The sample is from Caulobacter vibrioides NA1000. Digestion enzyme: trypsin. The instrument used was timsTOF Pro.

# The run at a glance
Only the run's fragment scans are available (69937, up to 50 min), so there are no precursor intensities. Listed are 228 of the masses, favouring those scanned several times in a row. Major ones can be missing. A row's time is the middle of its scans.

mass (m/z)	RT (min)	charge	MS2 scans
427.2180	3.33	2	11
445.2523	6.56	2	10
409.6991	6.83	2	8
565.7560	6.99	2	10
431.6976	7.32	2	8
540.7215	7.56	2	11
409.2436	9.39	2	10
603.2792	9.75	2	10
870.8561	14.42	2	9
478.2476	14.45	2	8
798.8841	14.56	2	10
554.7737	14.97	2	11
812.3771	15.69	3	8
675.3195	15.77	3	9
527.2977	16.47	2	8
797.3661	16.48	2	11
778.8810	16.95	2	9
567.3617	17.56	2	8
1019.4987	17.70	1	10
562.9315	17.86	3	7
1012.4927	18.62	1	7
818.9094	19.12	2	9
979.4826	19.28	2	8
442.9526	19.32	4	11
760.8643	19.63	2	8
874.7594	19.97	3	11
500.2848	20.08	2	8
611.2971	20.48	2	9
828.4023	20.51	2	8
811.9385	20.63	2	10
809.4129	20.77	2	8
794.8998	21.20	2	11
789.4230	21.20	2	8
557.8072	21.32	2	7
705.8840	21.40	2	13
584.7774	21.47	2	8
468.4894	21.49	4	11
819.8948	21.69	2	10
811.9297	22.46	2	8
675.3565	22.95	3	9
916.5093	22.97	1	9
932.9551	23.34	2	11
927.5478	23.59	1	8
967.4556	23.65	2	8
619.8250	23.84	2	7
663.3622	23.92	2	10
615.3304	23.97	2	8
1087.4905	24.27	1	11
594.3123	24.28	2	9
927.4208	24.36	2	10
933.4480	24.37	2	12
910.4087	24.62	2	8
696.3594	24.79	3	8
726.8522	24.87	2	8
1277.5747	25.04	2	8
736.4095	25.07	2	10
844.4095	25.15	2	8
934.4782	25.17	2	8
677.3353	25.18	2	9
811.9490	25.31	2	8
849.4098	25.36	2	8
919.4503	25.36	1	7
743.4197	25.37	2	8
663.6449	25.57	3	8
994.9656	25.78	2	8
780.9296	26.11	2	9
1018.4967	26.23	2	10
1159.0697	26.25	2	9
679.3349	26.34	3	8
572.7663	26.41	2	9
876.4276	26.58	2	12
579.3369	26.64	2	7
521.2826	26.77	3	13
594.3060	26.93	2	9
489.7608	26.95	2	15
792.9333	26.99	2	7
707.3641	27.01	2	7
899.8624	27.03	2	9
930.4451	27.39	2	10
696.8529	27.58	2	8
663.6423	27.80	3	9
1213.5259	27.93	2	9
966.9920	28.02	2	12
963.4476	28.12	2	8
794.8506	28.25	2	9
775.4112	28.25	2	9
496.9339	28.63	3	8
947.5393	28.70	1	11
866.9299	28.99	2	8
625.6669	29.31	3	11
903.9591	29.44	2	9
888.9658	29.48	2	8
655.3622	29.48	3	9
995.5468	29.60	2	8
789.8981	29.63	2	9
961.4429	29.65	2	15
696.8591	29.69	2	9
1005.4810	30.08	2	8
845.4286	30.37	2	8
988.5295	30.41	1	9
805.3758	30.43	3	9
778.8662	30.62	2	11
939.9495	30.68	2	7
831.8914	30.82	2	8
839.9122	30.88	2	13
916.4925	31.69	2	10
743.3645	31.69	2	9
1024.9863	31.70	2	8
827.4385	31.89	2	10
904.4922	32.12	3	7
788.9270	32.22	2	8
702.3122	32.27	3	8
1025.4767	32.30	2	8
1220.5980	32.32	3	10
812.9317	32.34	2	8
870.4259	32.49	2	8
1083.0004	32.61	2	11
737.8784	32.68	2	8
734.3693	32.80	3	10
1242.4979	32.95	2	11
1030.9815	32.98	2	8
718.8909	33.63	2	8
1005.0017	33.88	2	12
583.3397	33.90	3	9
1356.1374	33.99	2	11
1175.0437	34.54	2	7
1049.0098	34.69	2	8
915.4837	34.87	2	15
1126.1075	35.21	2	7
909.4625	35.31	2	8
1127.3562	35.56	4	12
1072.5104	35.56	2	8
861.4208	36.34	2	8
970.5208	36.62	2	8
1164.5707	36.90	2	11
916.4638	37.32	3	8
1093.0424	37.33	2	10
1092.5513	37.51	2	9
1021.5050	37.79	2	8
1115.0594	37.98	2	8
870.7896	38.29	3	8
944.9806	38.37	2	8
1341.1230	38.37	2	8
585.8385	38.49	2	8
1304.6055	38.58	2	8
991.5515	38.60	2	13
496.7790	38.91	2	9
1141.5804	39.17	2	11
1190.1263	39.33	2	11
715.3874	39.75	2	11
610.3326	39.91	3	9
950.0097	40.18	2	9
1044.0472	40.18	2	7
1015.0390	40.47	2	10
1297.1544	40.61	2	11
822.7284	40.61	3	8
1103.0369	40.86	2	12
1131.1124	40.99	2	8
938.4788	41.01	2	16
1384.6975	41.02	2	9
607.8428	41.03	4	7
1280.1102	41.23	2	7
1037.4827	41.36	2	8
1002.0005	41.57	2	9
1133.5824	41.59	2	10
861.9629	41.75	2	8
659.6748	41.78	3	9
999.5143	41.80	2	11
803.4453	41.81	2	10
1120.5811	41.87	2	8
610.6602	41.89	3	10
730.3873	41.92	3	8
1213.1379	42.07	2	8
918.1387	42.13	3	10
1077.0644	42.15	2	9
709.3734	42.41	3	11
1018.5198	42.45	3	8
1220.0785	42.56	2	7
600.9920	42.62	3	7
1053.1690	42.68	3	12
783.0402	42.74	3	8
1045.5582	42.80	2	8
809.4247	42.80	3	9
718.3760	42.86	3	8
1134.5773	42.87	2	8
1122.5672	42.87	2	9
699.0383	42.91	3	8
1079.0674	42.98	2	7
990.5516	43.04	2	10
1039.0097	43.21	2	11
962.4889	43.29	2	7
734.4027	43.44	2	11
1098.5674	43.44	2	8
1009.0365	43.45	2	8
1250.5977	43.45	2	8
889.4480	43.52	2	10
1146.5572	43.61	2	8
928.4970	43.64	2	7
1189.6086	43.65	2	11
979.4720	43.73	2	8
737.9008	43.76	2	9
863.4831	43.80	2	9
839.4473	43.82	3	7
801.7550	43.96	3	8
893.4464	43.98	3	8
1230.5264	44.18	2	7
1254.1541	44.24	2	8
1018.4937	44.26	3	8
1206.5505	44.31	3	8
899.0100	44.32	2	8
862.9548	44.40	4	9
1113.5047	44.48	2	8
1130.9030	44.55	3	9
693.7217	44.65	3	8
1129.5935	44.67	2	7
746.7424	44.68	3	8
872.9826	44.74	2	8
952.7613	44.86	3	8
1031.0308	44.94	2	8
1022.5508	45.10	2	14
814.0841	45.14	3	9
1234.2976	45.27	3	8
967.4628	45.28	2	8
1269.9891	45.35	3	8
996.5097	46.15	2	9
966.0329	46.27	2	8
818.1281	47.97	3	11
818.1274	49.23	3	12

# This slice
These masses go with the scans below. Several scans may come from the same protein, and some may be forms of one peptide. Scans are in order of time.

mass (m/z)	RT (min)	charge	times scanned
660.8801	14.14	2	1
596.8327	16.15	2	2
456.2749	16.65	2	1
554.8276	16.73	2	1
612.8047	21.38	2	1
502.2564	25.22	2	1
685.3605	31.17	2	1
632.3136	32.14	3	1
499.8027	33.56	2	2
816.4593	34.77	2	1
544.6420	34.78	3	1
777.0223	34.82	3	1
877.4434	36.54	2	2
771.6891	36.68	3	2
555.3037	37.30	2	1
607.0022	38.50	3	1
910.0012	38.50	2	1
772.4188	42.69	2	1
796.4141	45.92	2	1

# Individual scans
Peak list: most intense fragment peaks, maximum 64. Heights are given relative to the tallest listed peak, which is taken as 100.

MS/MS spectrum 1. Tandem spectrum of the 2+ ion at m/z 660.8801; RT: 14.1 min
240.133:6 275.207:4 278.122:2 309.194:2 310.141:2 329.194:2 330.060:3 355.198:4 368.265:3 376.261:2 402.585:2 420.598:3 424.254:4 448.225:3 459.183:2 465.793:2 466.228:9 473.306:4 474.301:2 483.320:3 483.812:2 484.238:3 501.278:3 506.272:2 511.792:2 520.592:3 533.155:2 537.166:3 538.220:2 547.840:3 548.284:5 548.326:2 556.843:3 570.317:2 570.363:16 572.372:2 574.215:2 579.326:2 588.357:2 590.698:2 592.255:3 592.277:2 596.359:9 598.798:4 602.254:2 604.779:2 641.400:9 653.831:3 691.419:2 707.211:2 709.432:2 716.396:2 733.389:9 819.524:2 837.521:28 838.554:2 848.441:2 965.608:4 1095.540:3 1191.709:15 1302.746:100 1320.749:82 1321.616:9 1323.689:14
Proposed peptide: EPEKPVAPPTKK (prob. 99%)
From: ABC transporter ATP-binding protein (CCNA_01769, A0A0H3C913)
Ions assigned:
275.207: y2
355.198: int(PEK)
376.261: y3
424.254: int(PPTK)
466.228: b4-H2O
473.306: y4
474.301: y9-H2O²⁺
483.320: y9²⁺
484.238: b4
547.840: y10²⁺
570.363: y5
596.359: y11²⁺
641.400: y6
733.389: b7-H2O
819.524: y8-H2O
837.521: y8
848.441: b8
965.608: y9
1191.709: y11
1320.749: precursor

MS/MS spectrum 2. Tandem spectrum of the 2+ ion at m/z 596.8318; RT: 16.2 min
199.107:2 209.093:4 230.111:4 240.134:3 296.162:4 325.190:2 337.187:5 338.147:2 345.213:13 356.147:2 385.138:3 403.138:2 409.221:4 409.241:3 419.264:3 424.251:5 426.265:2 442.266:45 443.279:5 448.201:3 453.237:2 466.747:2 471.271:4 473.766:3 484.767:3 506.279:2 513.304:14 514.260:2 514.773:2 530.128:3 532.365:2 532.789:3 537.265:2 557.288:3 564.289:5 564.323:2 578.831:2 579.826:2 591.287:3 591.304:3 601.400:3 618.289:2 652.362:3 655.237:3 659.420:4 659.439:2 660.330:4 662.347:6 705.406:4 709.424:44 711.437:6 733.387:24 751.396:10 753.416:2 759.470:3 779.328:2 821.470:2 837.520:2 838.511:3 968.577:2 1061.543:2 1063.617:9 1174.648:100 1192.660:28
Compared with scan 1, the neutral mass is about 128.10 Da lighter. Moved by the same mass: that scan's b4 to 356.147 (b3 here), y4 to 345.213 (y3 here), y5 to 442.266 (y4 here), y6 to 513.304 (y5 here), y8 to 709.424 (y7 here).
Proposed peptide: EPEKPVAPPTK (prob. 99%)
From: ABC transporter ATP-binding protein (CCNA_01769, A0A0H3C913)
Ions assigned:
199.107: a2
209.093: b2-H2O
296.162: int(PPT)
345.213: y3
356.147: b3
419.264: y8²⁺
424.251: y4-H2O
442.266: y4
513.304: y5
514.773: b10-H2O²⁺
662.347: b6-H2O
709.424: y7
733.387: b7-H2O
751.396: b7
837.520: y8
1063.617: y10
1192.660: precursor

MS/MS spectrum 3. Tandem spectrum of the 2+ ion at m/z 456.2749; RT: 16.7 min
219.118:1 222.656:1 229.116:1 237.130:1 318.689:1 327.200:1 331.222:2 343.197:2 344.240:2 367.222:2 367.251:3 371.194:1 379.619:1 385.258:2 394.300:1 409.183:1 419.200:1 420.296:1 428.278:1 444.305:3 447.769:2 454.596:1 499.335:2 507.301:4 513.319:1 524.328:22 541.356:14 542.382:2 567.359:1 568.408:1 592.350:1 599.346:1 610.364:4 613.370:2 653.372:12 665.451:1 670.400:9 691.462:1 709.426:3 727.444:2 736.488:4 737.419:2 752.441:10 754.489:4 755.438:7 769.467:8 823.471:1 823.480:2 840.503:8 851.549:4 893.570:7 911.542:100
Proposed peptide: AAVEPLRR (prob. 99%)
From: ABC transporter ATP-binding protein (CCNA_01769, A0A0H3C913)
Ions assigned:
331.222: y2
343.197: a4
371.194: b4
444.305: y3
447.769: precursor-NH3²⁺
524.328: y4-NH3
541.356: y4
653.372: y5-NH3
670.400: y5
737.419: b7
752.441: y6-NH3
769.467: y6
823.480: y7-NH3
840.503: y7
911.542: precursor

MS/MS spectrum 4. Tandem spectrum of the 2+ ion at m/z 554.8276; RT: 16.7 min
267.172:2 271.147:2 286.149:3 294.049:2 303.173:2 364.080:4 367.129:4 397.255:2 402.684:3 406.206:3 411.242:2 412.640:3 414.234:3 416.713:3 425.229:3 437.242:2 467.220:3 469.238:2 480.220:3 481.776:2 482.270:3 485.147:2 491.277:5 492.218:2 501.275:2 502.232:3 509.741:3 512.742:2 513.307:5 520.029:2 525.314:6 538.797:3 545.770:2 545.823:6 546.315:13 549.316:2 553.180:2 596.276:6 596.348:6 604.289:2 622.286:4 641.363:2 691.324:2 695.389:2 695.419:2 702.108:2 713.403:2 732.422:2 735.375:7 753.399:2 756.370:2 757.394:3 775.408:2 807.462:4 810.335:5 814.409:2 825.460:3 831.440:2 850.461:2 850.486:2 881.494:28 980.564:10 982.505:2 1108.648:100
Proposed peptide: KVGEVAGAHLK (prob. 99%)
From: NAD-dependent benzaldehyde dehydrogenase II (CCNA_02480, A0A0H3C9W2)
Ions assigned:
397.255: y3
414.234: b4
416.713: b9-NH3²⁺
425.229: b9²⁺
481.776: b10²⁺
482.270: y10-NH3²⁺
513.307: b5
525.314: y5
545.823: precursor-H2O²⁺
546.315: precursor-NH3²⁺
596.348: y6
641.363: b7
695.419: y7
831.440: b9-H2O
881.494: y9
980.564: y10
1108.648: precursor

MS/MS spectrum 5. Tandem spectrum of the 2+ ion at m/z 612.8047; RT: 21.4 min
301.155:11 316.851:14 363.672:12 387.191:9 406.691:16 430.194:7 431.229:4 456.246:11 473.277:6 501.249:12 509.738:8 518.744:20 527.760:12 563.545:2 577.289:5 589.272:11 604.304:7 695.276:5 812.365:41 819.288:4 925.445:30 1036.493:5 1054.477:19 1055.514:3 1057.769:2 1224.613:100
Proposed peptide: AVEISHSYYR (prob. 99%)
From: GntR-family transcriptional regulator (CCNA_00570, A0A0H3C5S5)
Ions assigned:
406.691: y6²⁺
501.249: y3
518.744: y8-H2O²⁺
527.760: y8²⁺
577.289: y9²⁺
604.304: precursor-NH3²⁺
812.365: y6
925.445: y7
1036.493: y8-H2O
1054.477: y8
1224.613: precursor

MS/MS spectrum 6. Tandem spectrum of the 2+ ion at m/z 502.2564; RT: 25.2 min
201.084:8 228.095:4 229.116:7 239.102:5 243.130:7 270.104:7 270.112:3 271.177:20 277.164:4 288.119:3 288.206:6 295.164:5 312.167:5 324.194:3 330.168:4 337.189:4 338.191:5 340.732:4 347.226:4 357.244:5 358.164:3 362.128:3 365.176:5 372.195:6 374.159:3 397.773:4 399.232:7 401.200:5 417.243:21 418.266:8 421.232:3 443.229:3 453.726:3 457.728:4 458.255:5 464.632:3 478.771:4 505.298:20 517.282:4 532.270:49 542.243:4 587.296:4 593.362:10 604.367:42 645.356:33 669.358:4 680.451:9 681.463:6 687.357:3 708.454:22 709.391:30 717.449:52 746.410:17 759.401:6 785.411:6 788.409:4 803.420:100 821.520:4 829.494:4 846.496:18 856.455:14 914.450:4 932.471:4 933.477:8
Proposed peptide: AEGTLDELR (prob. 99%)
From: ABC transporter ATP-binding protein (CCNA_00881, A0A0H3C816)
Ions assigned:
201.084: b2
229.116: int(LD)
271.177: y2-NH3
288.119: int(EGT)
288.206: y2
399.232: y3-H2O
401.200: int(EGTL)
417.243: y3
457.728: y8-H2O²⁺
532.270: y4
645.356: y5
746.410: y6
785.411: y7-H2O
803.420: y7
914.450: y8-H2O
932.471: y8

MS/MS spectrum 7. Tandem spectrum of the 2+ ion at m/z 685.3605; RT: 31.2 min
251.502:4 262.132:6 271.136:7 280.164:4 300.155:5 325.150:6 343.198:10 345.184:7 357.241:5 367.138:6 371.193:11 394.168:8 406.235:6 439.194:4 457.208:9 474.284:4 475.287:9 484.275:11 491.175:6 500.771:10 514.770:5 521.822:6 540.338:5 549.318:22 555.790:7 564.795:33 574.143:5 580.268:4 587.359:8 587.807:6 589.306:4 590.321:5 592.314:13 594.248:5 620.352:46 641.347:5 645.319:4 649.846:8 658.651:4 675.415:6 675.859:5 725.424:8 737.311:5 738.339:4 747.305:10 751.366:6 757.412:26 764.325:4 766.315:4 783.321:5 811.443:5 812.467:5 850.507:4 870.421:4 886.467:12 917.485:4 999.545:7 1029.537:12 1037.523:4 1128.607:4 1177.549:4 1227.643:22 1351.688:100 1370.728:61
Proposed peptide: AAVELEHAAGFVR (prob. 90%)
From: NAD-dependent benzaldehyde dehydrogenase II (CCNA_02480, A0A0H3C9W2)
Ions assigned:
300.155: int(AVE)
343.198: a4
371.193: b4
484.275: b5
549.318: y5
555.790: y10-H2O²⁺
564.795: y10²⁺
589.306: b12-H2O²⁺
620.352: y6
649.846: y12²⁺
757.412: y7
886.467: y8
999.545: y9
1227.643: y11

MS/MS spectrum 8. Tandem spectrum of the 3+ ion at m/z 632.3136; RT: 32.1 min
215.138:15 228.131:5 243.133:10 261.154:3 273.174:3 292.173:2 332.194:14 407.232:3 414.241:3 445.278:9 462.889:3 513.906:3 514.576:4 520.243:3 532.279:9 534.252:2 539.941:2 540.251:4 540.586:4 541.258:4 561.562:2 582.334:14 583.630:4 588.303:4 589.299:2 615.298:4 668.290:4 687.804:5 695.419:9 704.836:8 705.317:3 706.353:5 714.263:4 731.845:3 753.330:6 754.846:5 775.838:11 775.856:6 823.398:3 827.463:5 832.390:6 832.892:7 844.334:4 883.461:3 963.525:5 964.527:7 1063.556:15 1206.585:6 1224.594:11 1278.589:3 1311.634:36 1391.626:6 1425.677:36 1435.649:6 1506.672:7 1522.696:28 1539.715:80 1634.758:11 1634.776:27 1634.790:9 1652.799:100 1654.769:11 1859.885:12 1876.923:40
Proposed peptide: ELLNNSC(cam)THMLHLAGGK (prob. 99%)
From: ABC transporter ATP-binding protein (CCNA_01769, A0A0H3C913)
Ions assigned:
215.138: a2
243.133: b2
261.154: y3
332.194: y4
445.278: y5
513.906: y14³⁺
582.334: y6
589.299: y16³⁺
695.419: y7
704.836: y13-NH3²⁺
883.461: y16²⁺
963.525: y9
964.527: y9 iso1
1206.585: y11-H2O
1224.594: y11
1311.634: y12
1425.677: y13
1522.696: y14-NH3
1539.715: y14
1634.776: b14
1634.790: y15-H2O
1652.799: y15

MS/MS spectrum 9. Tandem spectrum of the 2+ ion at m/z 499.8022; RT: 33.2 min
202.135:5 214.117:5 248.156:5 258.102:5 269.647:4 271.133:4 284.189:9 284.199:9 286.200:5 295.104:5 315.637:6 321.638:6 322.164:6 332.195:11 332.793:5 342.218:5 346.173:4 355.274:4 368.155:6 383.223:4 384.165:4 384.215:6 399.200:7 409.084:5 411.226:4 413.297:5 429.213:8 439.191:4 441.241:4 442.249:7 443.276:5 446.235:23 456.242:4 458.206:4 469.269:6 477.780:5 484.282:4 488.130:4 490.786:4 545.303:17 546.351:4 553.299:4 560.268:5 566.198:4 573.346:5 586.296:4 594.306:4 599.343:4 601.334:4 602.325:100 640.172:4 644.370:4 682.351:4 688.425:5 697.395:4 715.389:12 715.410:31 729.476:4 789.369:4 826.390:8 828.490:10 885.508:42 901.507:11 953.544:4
Proposed peptide: IGLLGVNGAGK (prob. 99%)
From: ABC transporter ATP-binding protein (CCNA_01769, A0A0H3C913)
Ions assigned:
214.117: int(VN)
284.199: b3
332.195: y4
429.213: y5-NH3
446.235: y5
545.303: y6
602.325: y7
715.410: y8
828.490: y9
885.508: y10

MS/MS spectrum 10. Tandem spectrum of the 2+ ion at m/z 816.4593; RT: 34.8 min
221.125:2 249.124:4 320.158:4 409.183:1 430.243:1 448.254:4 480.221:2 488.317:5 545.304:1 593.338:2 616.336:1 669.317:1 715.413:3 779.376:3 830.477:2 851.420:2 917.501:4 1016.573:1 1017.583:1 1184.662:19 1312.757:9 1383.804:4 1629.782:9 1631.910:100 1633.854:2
Proposed peptide: TFAKPAVSNLDLTVR (prob. 99%)
From: ABC transporter ATP-binding protein (CCNA_00881, A0A0H3C816)
Ions assigned:
221.125: a2
249.124: b2
320.158: b3
430.243: b4-H2O
448.254: b4
488.317: y4
545.304: b5
616.336: b6
715.413: b7
830.477: y7
917.501: y8
1016.573: y9
1017.583: y9 iso1
1184.662: y11
1312.757: y12
1383.804: y13
1631.910: precursor

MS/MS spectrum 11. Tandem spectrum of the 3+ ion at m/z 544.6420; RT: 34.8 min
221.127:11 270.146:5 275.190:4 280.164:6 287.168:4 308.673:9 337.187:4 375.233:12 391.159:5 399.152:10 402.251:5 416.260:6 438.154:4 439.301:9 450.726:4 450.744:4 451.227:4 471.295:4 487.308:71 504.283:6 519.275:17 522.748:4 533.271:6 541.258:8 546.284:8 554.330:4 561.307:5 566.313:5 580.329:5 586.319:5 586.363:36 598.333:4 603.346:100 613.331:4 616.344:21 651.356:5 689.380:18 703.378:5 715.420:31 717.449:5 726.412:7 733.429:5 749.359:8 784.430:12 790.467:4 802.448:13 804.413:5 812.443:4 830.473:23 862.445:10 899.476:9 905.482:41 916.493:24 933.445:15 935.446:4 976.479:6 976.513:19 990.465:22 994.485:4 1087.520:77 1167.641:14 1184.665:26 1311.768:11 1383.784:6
The same neutral mass as scan 10, at another charge and at about the same time. Shared peaks include scan 10's b6, b7, y7, y11 and y13.
Proposed peptide: TFAKPAVSNLDLTVR (prob. 99%)
From: ABC transporter ATP-binding protein (CCNA_00881, A0A0H3C816)
Ions assigned:
221.127: a2
308.673: b6²⁺
375.233: y3
450.744: y8-NH3²⁺
471.295: y4-NH3
586.319: y5-NH3
598.333: b6-H2O
603.346: y5
616.344: b6
715.420: b7
784.430: b8-H2O
802.448: b8
830.473: y7
899.476: b9-NH3
916.493: b9
1167.641: y11-NH3
1184.665: y11
1383.784: y13

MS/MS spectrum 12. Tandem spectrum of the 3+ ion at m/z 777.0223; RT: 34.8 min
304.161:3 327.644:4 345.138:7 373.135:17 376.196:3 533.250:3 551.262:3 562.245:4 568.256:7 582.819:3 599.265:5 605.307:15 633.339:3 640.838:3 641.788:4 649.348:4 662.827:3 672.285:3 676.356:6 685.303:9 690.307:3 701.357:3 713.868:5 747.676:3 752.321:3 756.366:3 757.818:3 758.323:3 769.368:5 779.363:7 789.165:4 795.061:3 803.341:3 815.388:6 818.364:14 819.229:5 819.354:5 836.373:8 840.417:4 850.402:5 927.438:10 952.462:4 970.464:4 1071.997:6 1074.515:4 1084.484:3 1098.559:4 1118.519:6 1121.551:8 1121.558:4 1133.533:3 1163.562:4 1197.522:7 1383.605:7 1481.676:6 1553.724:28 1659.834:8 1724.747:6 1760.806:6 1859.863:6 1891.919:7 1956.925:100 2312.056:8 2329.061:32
Proposed peptide: ADGEPVMFLHGGPGGAC(cam)APVM(ox)SR (prob. 90%)
From: Proline iminopeptidase (CCNA_01567, A0A0H3C8E6)
Ions assigned:
345.138: a4
373.135: b4
605.307: y5
685.303: y14²⁺
815.388: y16²⁺
818.364: y7-H2O
819.354: y7-NH3
836.373: y7
970.464: y19-NH3²⁺
1071.997: y21²⁺
1118.519: y11
1724.747: b18
1760.806: y17
1859.863: y18
1956.925: y19
2329.061: precursor
Further peaks fit a co-eluting peptide: IGEVHDGAATMDWMEQEQER (3+), giving y2 304.161, b8 779.363, b9 850.402, b12 1197.522, b13 1383.605

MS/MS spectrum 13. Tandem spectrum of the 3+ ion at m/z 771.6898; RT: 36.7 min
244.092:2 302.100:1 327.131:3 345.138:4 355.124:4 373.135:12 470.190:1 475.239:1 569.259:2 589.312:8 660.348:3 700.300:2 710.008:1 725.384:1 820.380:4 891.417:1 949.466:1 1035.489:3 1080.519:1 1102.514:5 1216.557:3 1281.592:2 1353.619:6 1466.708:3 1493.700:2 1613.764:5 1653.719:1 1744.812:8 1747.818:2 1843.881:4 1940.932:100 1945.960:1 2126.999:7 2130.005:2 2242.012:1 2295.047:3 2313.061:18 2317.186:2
Compared with scan 12, the neutral mass is about 16.00 Da lighter. Shared peaks include scan 12's b4. Shifted by that mass: that scan's y5 to 589.312, y7 to 820.380, y11 to 1102.514, y17 to 1744.812, y18 to 1843.881.
Proposed peptide: ADGEPVMFLHGGPGGAC(cam)APVMSR (prob. 99%)
From: Proline iminopeptidase (CCNA_01567, A0A0H3C8E6)
Ions assigned:
244.092: b3
302.100: int(DGE)
345.138: a4
355.124: b4-H2O
373.135: b4
470.190: b5
475.239: y4-NH3
569.259: b6
589.312: y5
660.348: y6
700.300: b7
725.384: int(PVMFLH)
820.380: y7
891.417: y8
1035.489: y20²⁺
1102.514: y11
1216.557: y13
1353.619: y14
1466.708: y15
1493.700: b16
1613.764: y16
1653.719: b17
1744.812: y17
1843.881: y18
1940.932: y19
2126.999: y21
2242.012: y22
2313.061: precursor

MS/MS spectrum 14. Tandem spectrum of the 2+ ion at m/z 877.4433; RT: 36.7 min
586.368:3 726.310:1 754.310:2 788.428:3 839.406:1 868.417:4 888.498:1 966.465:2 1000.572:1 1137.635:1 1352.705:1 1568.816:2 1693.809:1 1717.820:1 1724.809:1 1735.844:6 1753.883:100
Proposed peptide: ANNTTDHLVSDINALR (prob. 90%)
From: Proline iminopeptidase (CCNA_01567, A0A0H3C8E6)
Ions assigned:
586.368: y5
754.310: b7
788.428: y7
966.465: b9
1000.572: y9
1137.635: y10
1568.816: y14
1753.883: precursor

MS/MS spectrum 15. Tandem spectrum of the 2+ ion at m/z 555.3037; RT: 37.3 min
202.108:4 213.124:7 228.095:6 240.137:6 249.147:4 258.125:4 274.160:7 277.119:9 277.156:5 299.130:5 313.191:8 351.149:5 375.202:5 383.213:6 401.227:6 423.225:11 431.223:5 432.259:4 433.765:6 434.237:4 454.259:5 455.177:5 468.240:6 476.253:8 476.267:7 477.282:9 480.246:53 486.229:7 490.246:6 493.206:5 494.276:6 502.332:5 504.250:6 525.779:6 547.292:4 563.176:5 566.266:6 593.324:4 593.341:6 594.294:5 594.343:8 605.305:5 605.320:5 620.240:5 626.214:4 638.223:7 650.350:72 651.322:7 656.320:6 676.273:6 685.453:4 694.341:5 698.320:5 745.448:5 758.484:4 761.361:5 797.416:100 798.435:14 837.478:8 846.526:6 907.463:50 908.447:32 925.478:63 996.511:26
Proposed peptide: LAQFGLGFEK (prob. 99%)
From: ABC transporter ATP-binding protein (CCNA_01769, A0A0H3C913)
Ions assigned:
277.119: int(FE)
313.191: b3
375.202: int(FGLG)
423.225: y3
480.246: y4
490.246: y9-NH3²⁺
593.324: y5
650.350: y6
797.416: y7
907.463: y8-H2O
908.447: y8-NH3
925.478: y8
996.511: y9

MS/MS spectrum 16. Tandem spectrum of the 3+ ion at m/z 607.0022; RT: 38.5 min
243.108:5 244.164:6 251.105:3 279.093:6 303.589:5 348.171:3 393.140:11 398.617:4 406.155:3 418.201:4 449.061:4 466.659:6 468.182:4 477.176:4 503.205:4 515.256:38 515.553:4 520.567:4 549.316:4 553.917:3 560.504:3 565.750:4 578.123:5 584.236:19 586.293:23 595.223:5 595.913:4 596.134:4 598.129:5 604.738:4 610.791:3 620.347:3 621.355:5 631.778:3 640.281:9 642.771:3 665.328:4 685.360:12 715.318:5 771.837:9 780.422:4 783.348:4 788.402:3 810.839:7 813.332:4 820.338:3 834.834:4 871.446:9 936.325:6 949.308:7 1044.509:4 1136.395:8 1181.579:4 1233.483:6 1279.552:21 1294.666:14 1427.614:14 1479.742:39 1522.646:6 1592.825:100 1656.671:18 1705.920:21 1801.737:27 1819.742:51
Proposed peptide: LILGQLHAGDDEISLPK (prob. 90%)
From: ABC transporter ATP-binding protein (CCNA_01769, A0A0H3C913)
Ions assigned:
244.164: y2
788.402: y15-NH3²⁺
1044.509: y10
1181.579: y11
1294.666: y12
1479.742: y14
1592.825: y15
1705.920: y16

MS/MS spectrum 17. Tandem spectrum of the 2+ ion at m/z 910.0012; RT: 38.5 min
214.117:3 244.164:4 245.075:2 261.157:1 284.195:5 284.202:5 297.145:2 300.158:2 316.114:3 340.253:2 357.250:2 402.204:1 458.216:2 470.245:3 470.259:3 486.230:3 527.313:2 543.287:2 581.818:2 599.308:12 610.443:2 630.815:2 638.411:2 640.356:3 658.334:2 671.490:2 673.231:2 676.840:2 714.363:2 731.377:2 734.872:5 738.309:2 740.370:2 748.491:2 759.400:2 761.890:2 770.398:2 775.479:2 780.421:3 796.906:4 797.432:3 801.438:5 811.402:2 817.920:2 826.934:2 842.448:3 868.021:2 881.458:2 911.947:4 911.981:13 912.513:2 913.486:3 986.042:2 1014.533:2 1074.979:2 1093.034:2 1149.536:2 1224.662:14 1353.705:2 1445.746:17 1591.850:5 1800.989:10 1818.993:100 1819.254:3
Proposed peptide: LILGQLHAGDDEISLPK (prob. 90%)
From: ABC transporter ATP-binding protein (CCNA_01769, A0A0H3C913)
Ions assigned:
244.164: y2
357.250: y3
638.411: b6
731.377: y14-H2O²⁺
740.370: y14²⁺
775.479: b7
796.906: y15²⁺
801.438: y7
1445.746: b14-NH3
1818.993: precursor

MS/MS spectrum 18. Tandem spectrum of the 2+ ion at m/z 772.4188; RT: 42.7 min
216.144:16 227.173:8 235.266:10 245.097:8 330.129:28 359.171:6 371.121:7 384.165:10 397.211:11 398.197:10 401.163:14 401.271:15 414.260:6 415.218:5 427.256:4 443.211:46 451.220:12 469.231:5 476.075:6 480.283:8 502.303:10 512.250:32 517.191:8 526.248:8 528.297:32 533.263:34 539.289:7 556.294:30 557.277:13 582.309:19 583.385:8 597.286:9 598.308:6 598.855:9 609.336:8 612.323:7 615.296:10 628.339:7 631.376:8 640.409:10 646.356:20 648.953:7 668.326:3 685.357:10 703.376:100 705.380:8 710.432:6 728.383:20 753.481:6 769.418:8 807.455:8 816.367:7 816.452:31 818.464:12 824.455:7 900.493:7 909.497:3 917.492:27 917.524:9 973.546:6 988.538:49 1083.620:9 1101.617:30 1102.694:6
Proposed peptide: AEELLATLGLASEAR (prob. 99%)
From: ABC transporter ATP-binding protein (CCNA_00881, A0A0H3C816)
Ions assigned:
227.173: int(LL)
330.129: b3
415.218: a4
427.256: int(ELLA)
443.211: b4
528.297: a5
533.263: y5
556.294: b5
598.855: y12-H2O²⁺
628.339: y6-H2O
646.356: y6
685.357: y7-H2O
703.376: y7
728.383: b7
816.452: y8
917.492: y9
988.538: y10
1083.620: y11-H2O
1101.617: y11

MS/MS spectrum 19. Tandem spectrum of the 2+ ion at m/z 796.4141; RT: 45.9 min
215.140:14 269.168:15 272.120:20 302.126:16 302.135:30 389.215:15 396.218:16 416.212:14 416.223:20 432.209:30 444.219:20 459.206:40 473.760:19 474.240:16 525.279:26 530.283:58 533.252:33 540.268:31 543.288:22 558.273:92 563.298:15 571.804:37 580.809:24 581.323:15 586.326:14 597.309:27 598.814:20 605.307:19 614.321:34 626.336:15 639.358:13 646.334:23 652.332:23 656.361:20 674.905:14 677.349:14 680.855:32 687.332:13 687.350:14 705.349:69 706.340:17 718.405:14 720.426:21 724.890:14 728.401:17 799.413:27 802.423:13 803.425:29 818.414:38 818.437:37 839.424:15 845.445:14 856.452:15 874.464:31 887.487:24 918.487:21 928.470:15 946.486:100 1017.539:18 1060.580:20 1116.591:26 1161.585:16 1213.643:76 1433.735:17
Proposed peptide: TLEDVFLQLTAEAAA (prob. 99%)
From: ABC transporter ATP-binding protein (CCNA_00881, A0A0H3C816)
Ions assigned:
215.140: b2
302.135: int(TAE)
389.215: int(FLQ)
432.209: y5
459.206: b4
530.283: a5
533.252: y6
540.268: b5-H2O
558.273: b5
646.334: y7
677.349: a6
687.332: b6-H2O
705.349: b6
818.437: b7
887.487: y9
918.487: a8
928.470: b8-H2O
946.486: b8
1017.539: y10-NH3
1116.591: y11-NH3
1213.643: b11-H2O

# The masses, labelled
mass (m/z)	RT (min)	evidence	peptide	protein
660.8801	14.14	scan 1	EPEKPVAPPTKK	ABC transporter ATP-binding protein (A0A0H3C913)
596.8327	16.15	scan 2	EPEKPVAPPTK	ABC transporter ATP-binding protein (A0A0H3C913)
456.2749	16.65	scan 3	AAVEPLRR	ABC transporter ATP-binding protein (A0A0H3C913)
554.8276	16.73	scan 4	KVGEVAGAHLK	NAD-dependent benzaldehyde dehydrogenase II (A0A0H3C9W2)
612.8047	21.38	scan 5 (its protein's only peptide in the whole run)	AVEISHSYYR	GntR-family transcriptional regulator (A0A0H3C5S5) (rests on one peptide)
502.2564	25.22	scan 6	AEGTLDELR	ABC transporter ATP-binding protein (A0A0H3C816)
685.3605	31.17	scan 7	AAVELEHAAGFVR	NAD-dependent benzaldehyde dehydrogenase II (A0A0H3C9W2)
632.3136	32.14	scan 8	ELLNNSC(cam)THMLHLAGGK	ABC transporter ATP-binding protein (A0A0H3C913)
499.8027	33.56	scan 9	IGLLGVNGAGK	ABC transporter ATP-binding protein (A0A0H3C913)
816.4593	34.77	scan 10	TFAKPAVSNLDLTVR	ABC transporter ATP-binding protein (A0A0H3C816)
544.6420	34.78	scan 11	TFAKPAVSNLDLTVR	ABC transporter ATP-binding protein (A0A0H3C816)
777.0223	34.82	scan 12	ADGEPVMFLHGGPGGAC(cam)APVM(ox)SR	Proline iminopeptidase (A0A0H3C8E6)
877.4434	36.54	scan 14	ANNTTDHLVSDINALR	Proline iminopeptidase (A0A0H3C8E6)
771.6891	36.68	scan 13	ADGEPVMFLHGGPGGAC(cam)APVMSR	Proline iminopeptidase (A0A0H3C8E6)
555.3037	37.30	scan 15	LAQFGLGFEK	ABC transporter ATP-binding protein (A0A0H3C913)
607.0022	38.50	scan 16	LILGQLHAGDDEISLPK	ABC transporter ATP-binding protein (A0A0H3C913)
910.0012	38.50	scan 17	LILGQLHAGDDEISLPK	ABC transporter ATP-binding protein (A0A0H3C913)
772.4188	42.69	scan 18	AEELLATLGLASEAR	ABC transporter ATP-binding protein (A0A0H3C816)
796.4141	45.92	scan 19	TLEDVFLQLTAEAAA	ABC transporter ATP-binding protein (A0A0H3C816)

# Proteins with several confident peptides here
- Scans 1, 2, 3, 8, 9, 15, 16 and 17: 7 peptides of ABC transporter ATP-binding protein (CCNA_01769, A0A0H3C913). These scans cover residues 46-62, 203-219, 339-349, 412-421 and 533-552 of its 621 residues.
- Scans 4 and 7: 2 peptides of NAD-dependent benzaldehyde dehydrogenase II (CCNA_02480, A0A0H3C9W2). These scans cover residues 105-117 and 239-249 of its 487 residues.
- Scans 6, 10, 11, 18 and 19: 4 peptides of ABC transporter ATP-binding protein (CCNA_00881, A0A0H3C816). These scans cover residues 17-31, 119-133, 218-226 and 236-250 of its 250 residues.
- Scans 12, 13 and 14: 2 peptides of Proline iminopeptidase (CCNA_01567, A0A0H3C8E6). These scans cover residues 47-69 and 103-118 of its 361 residues.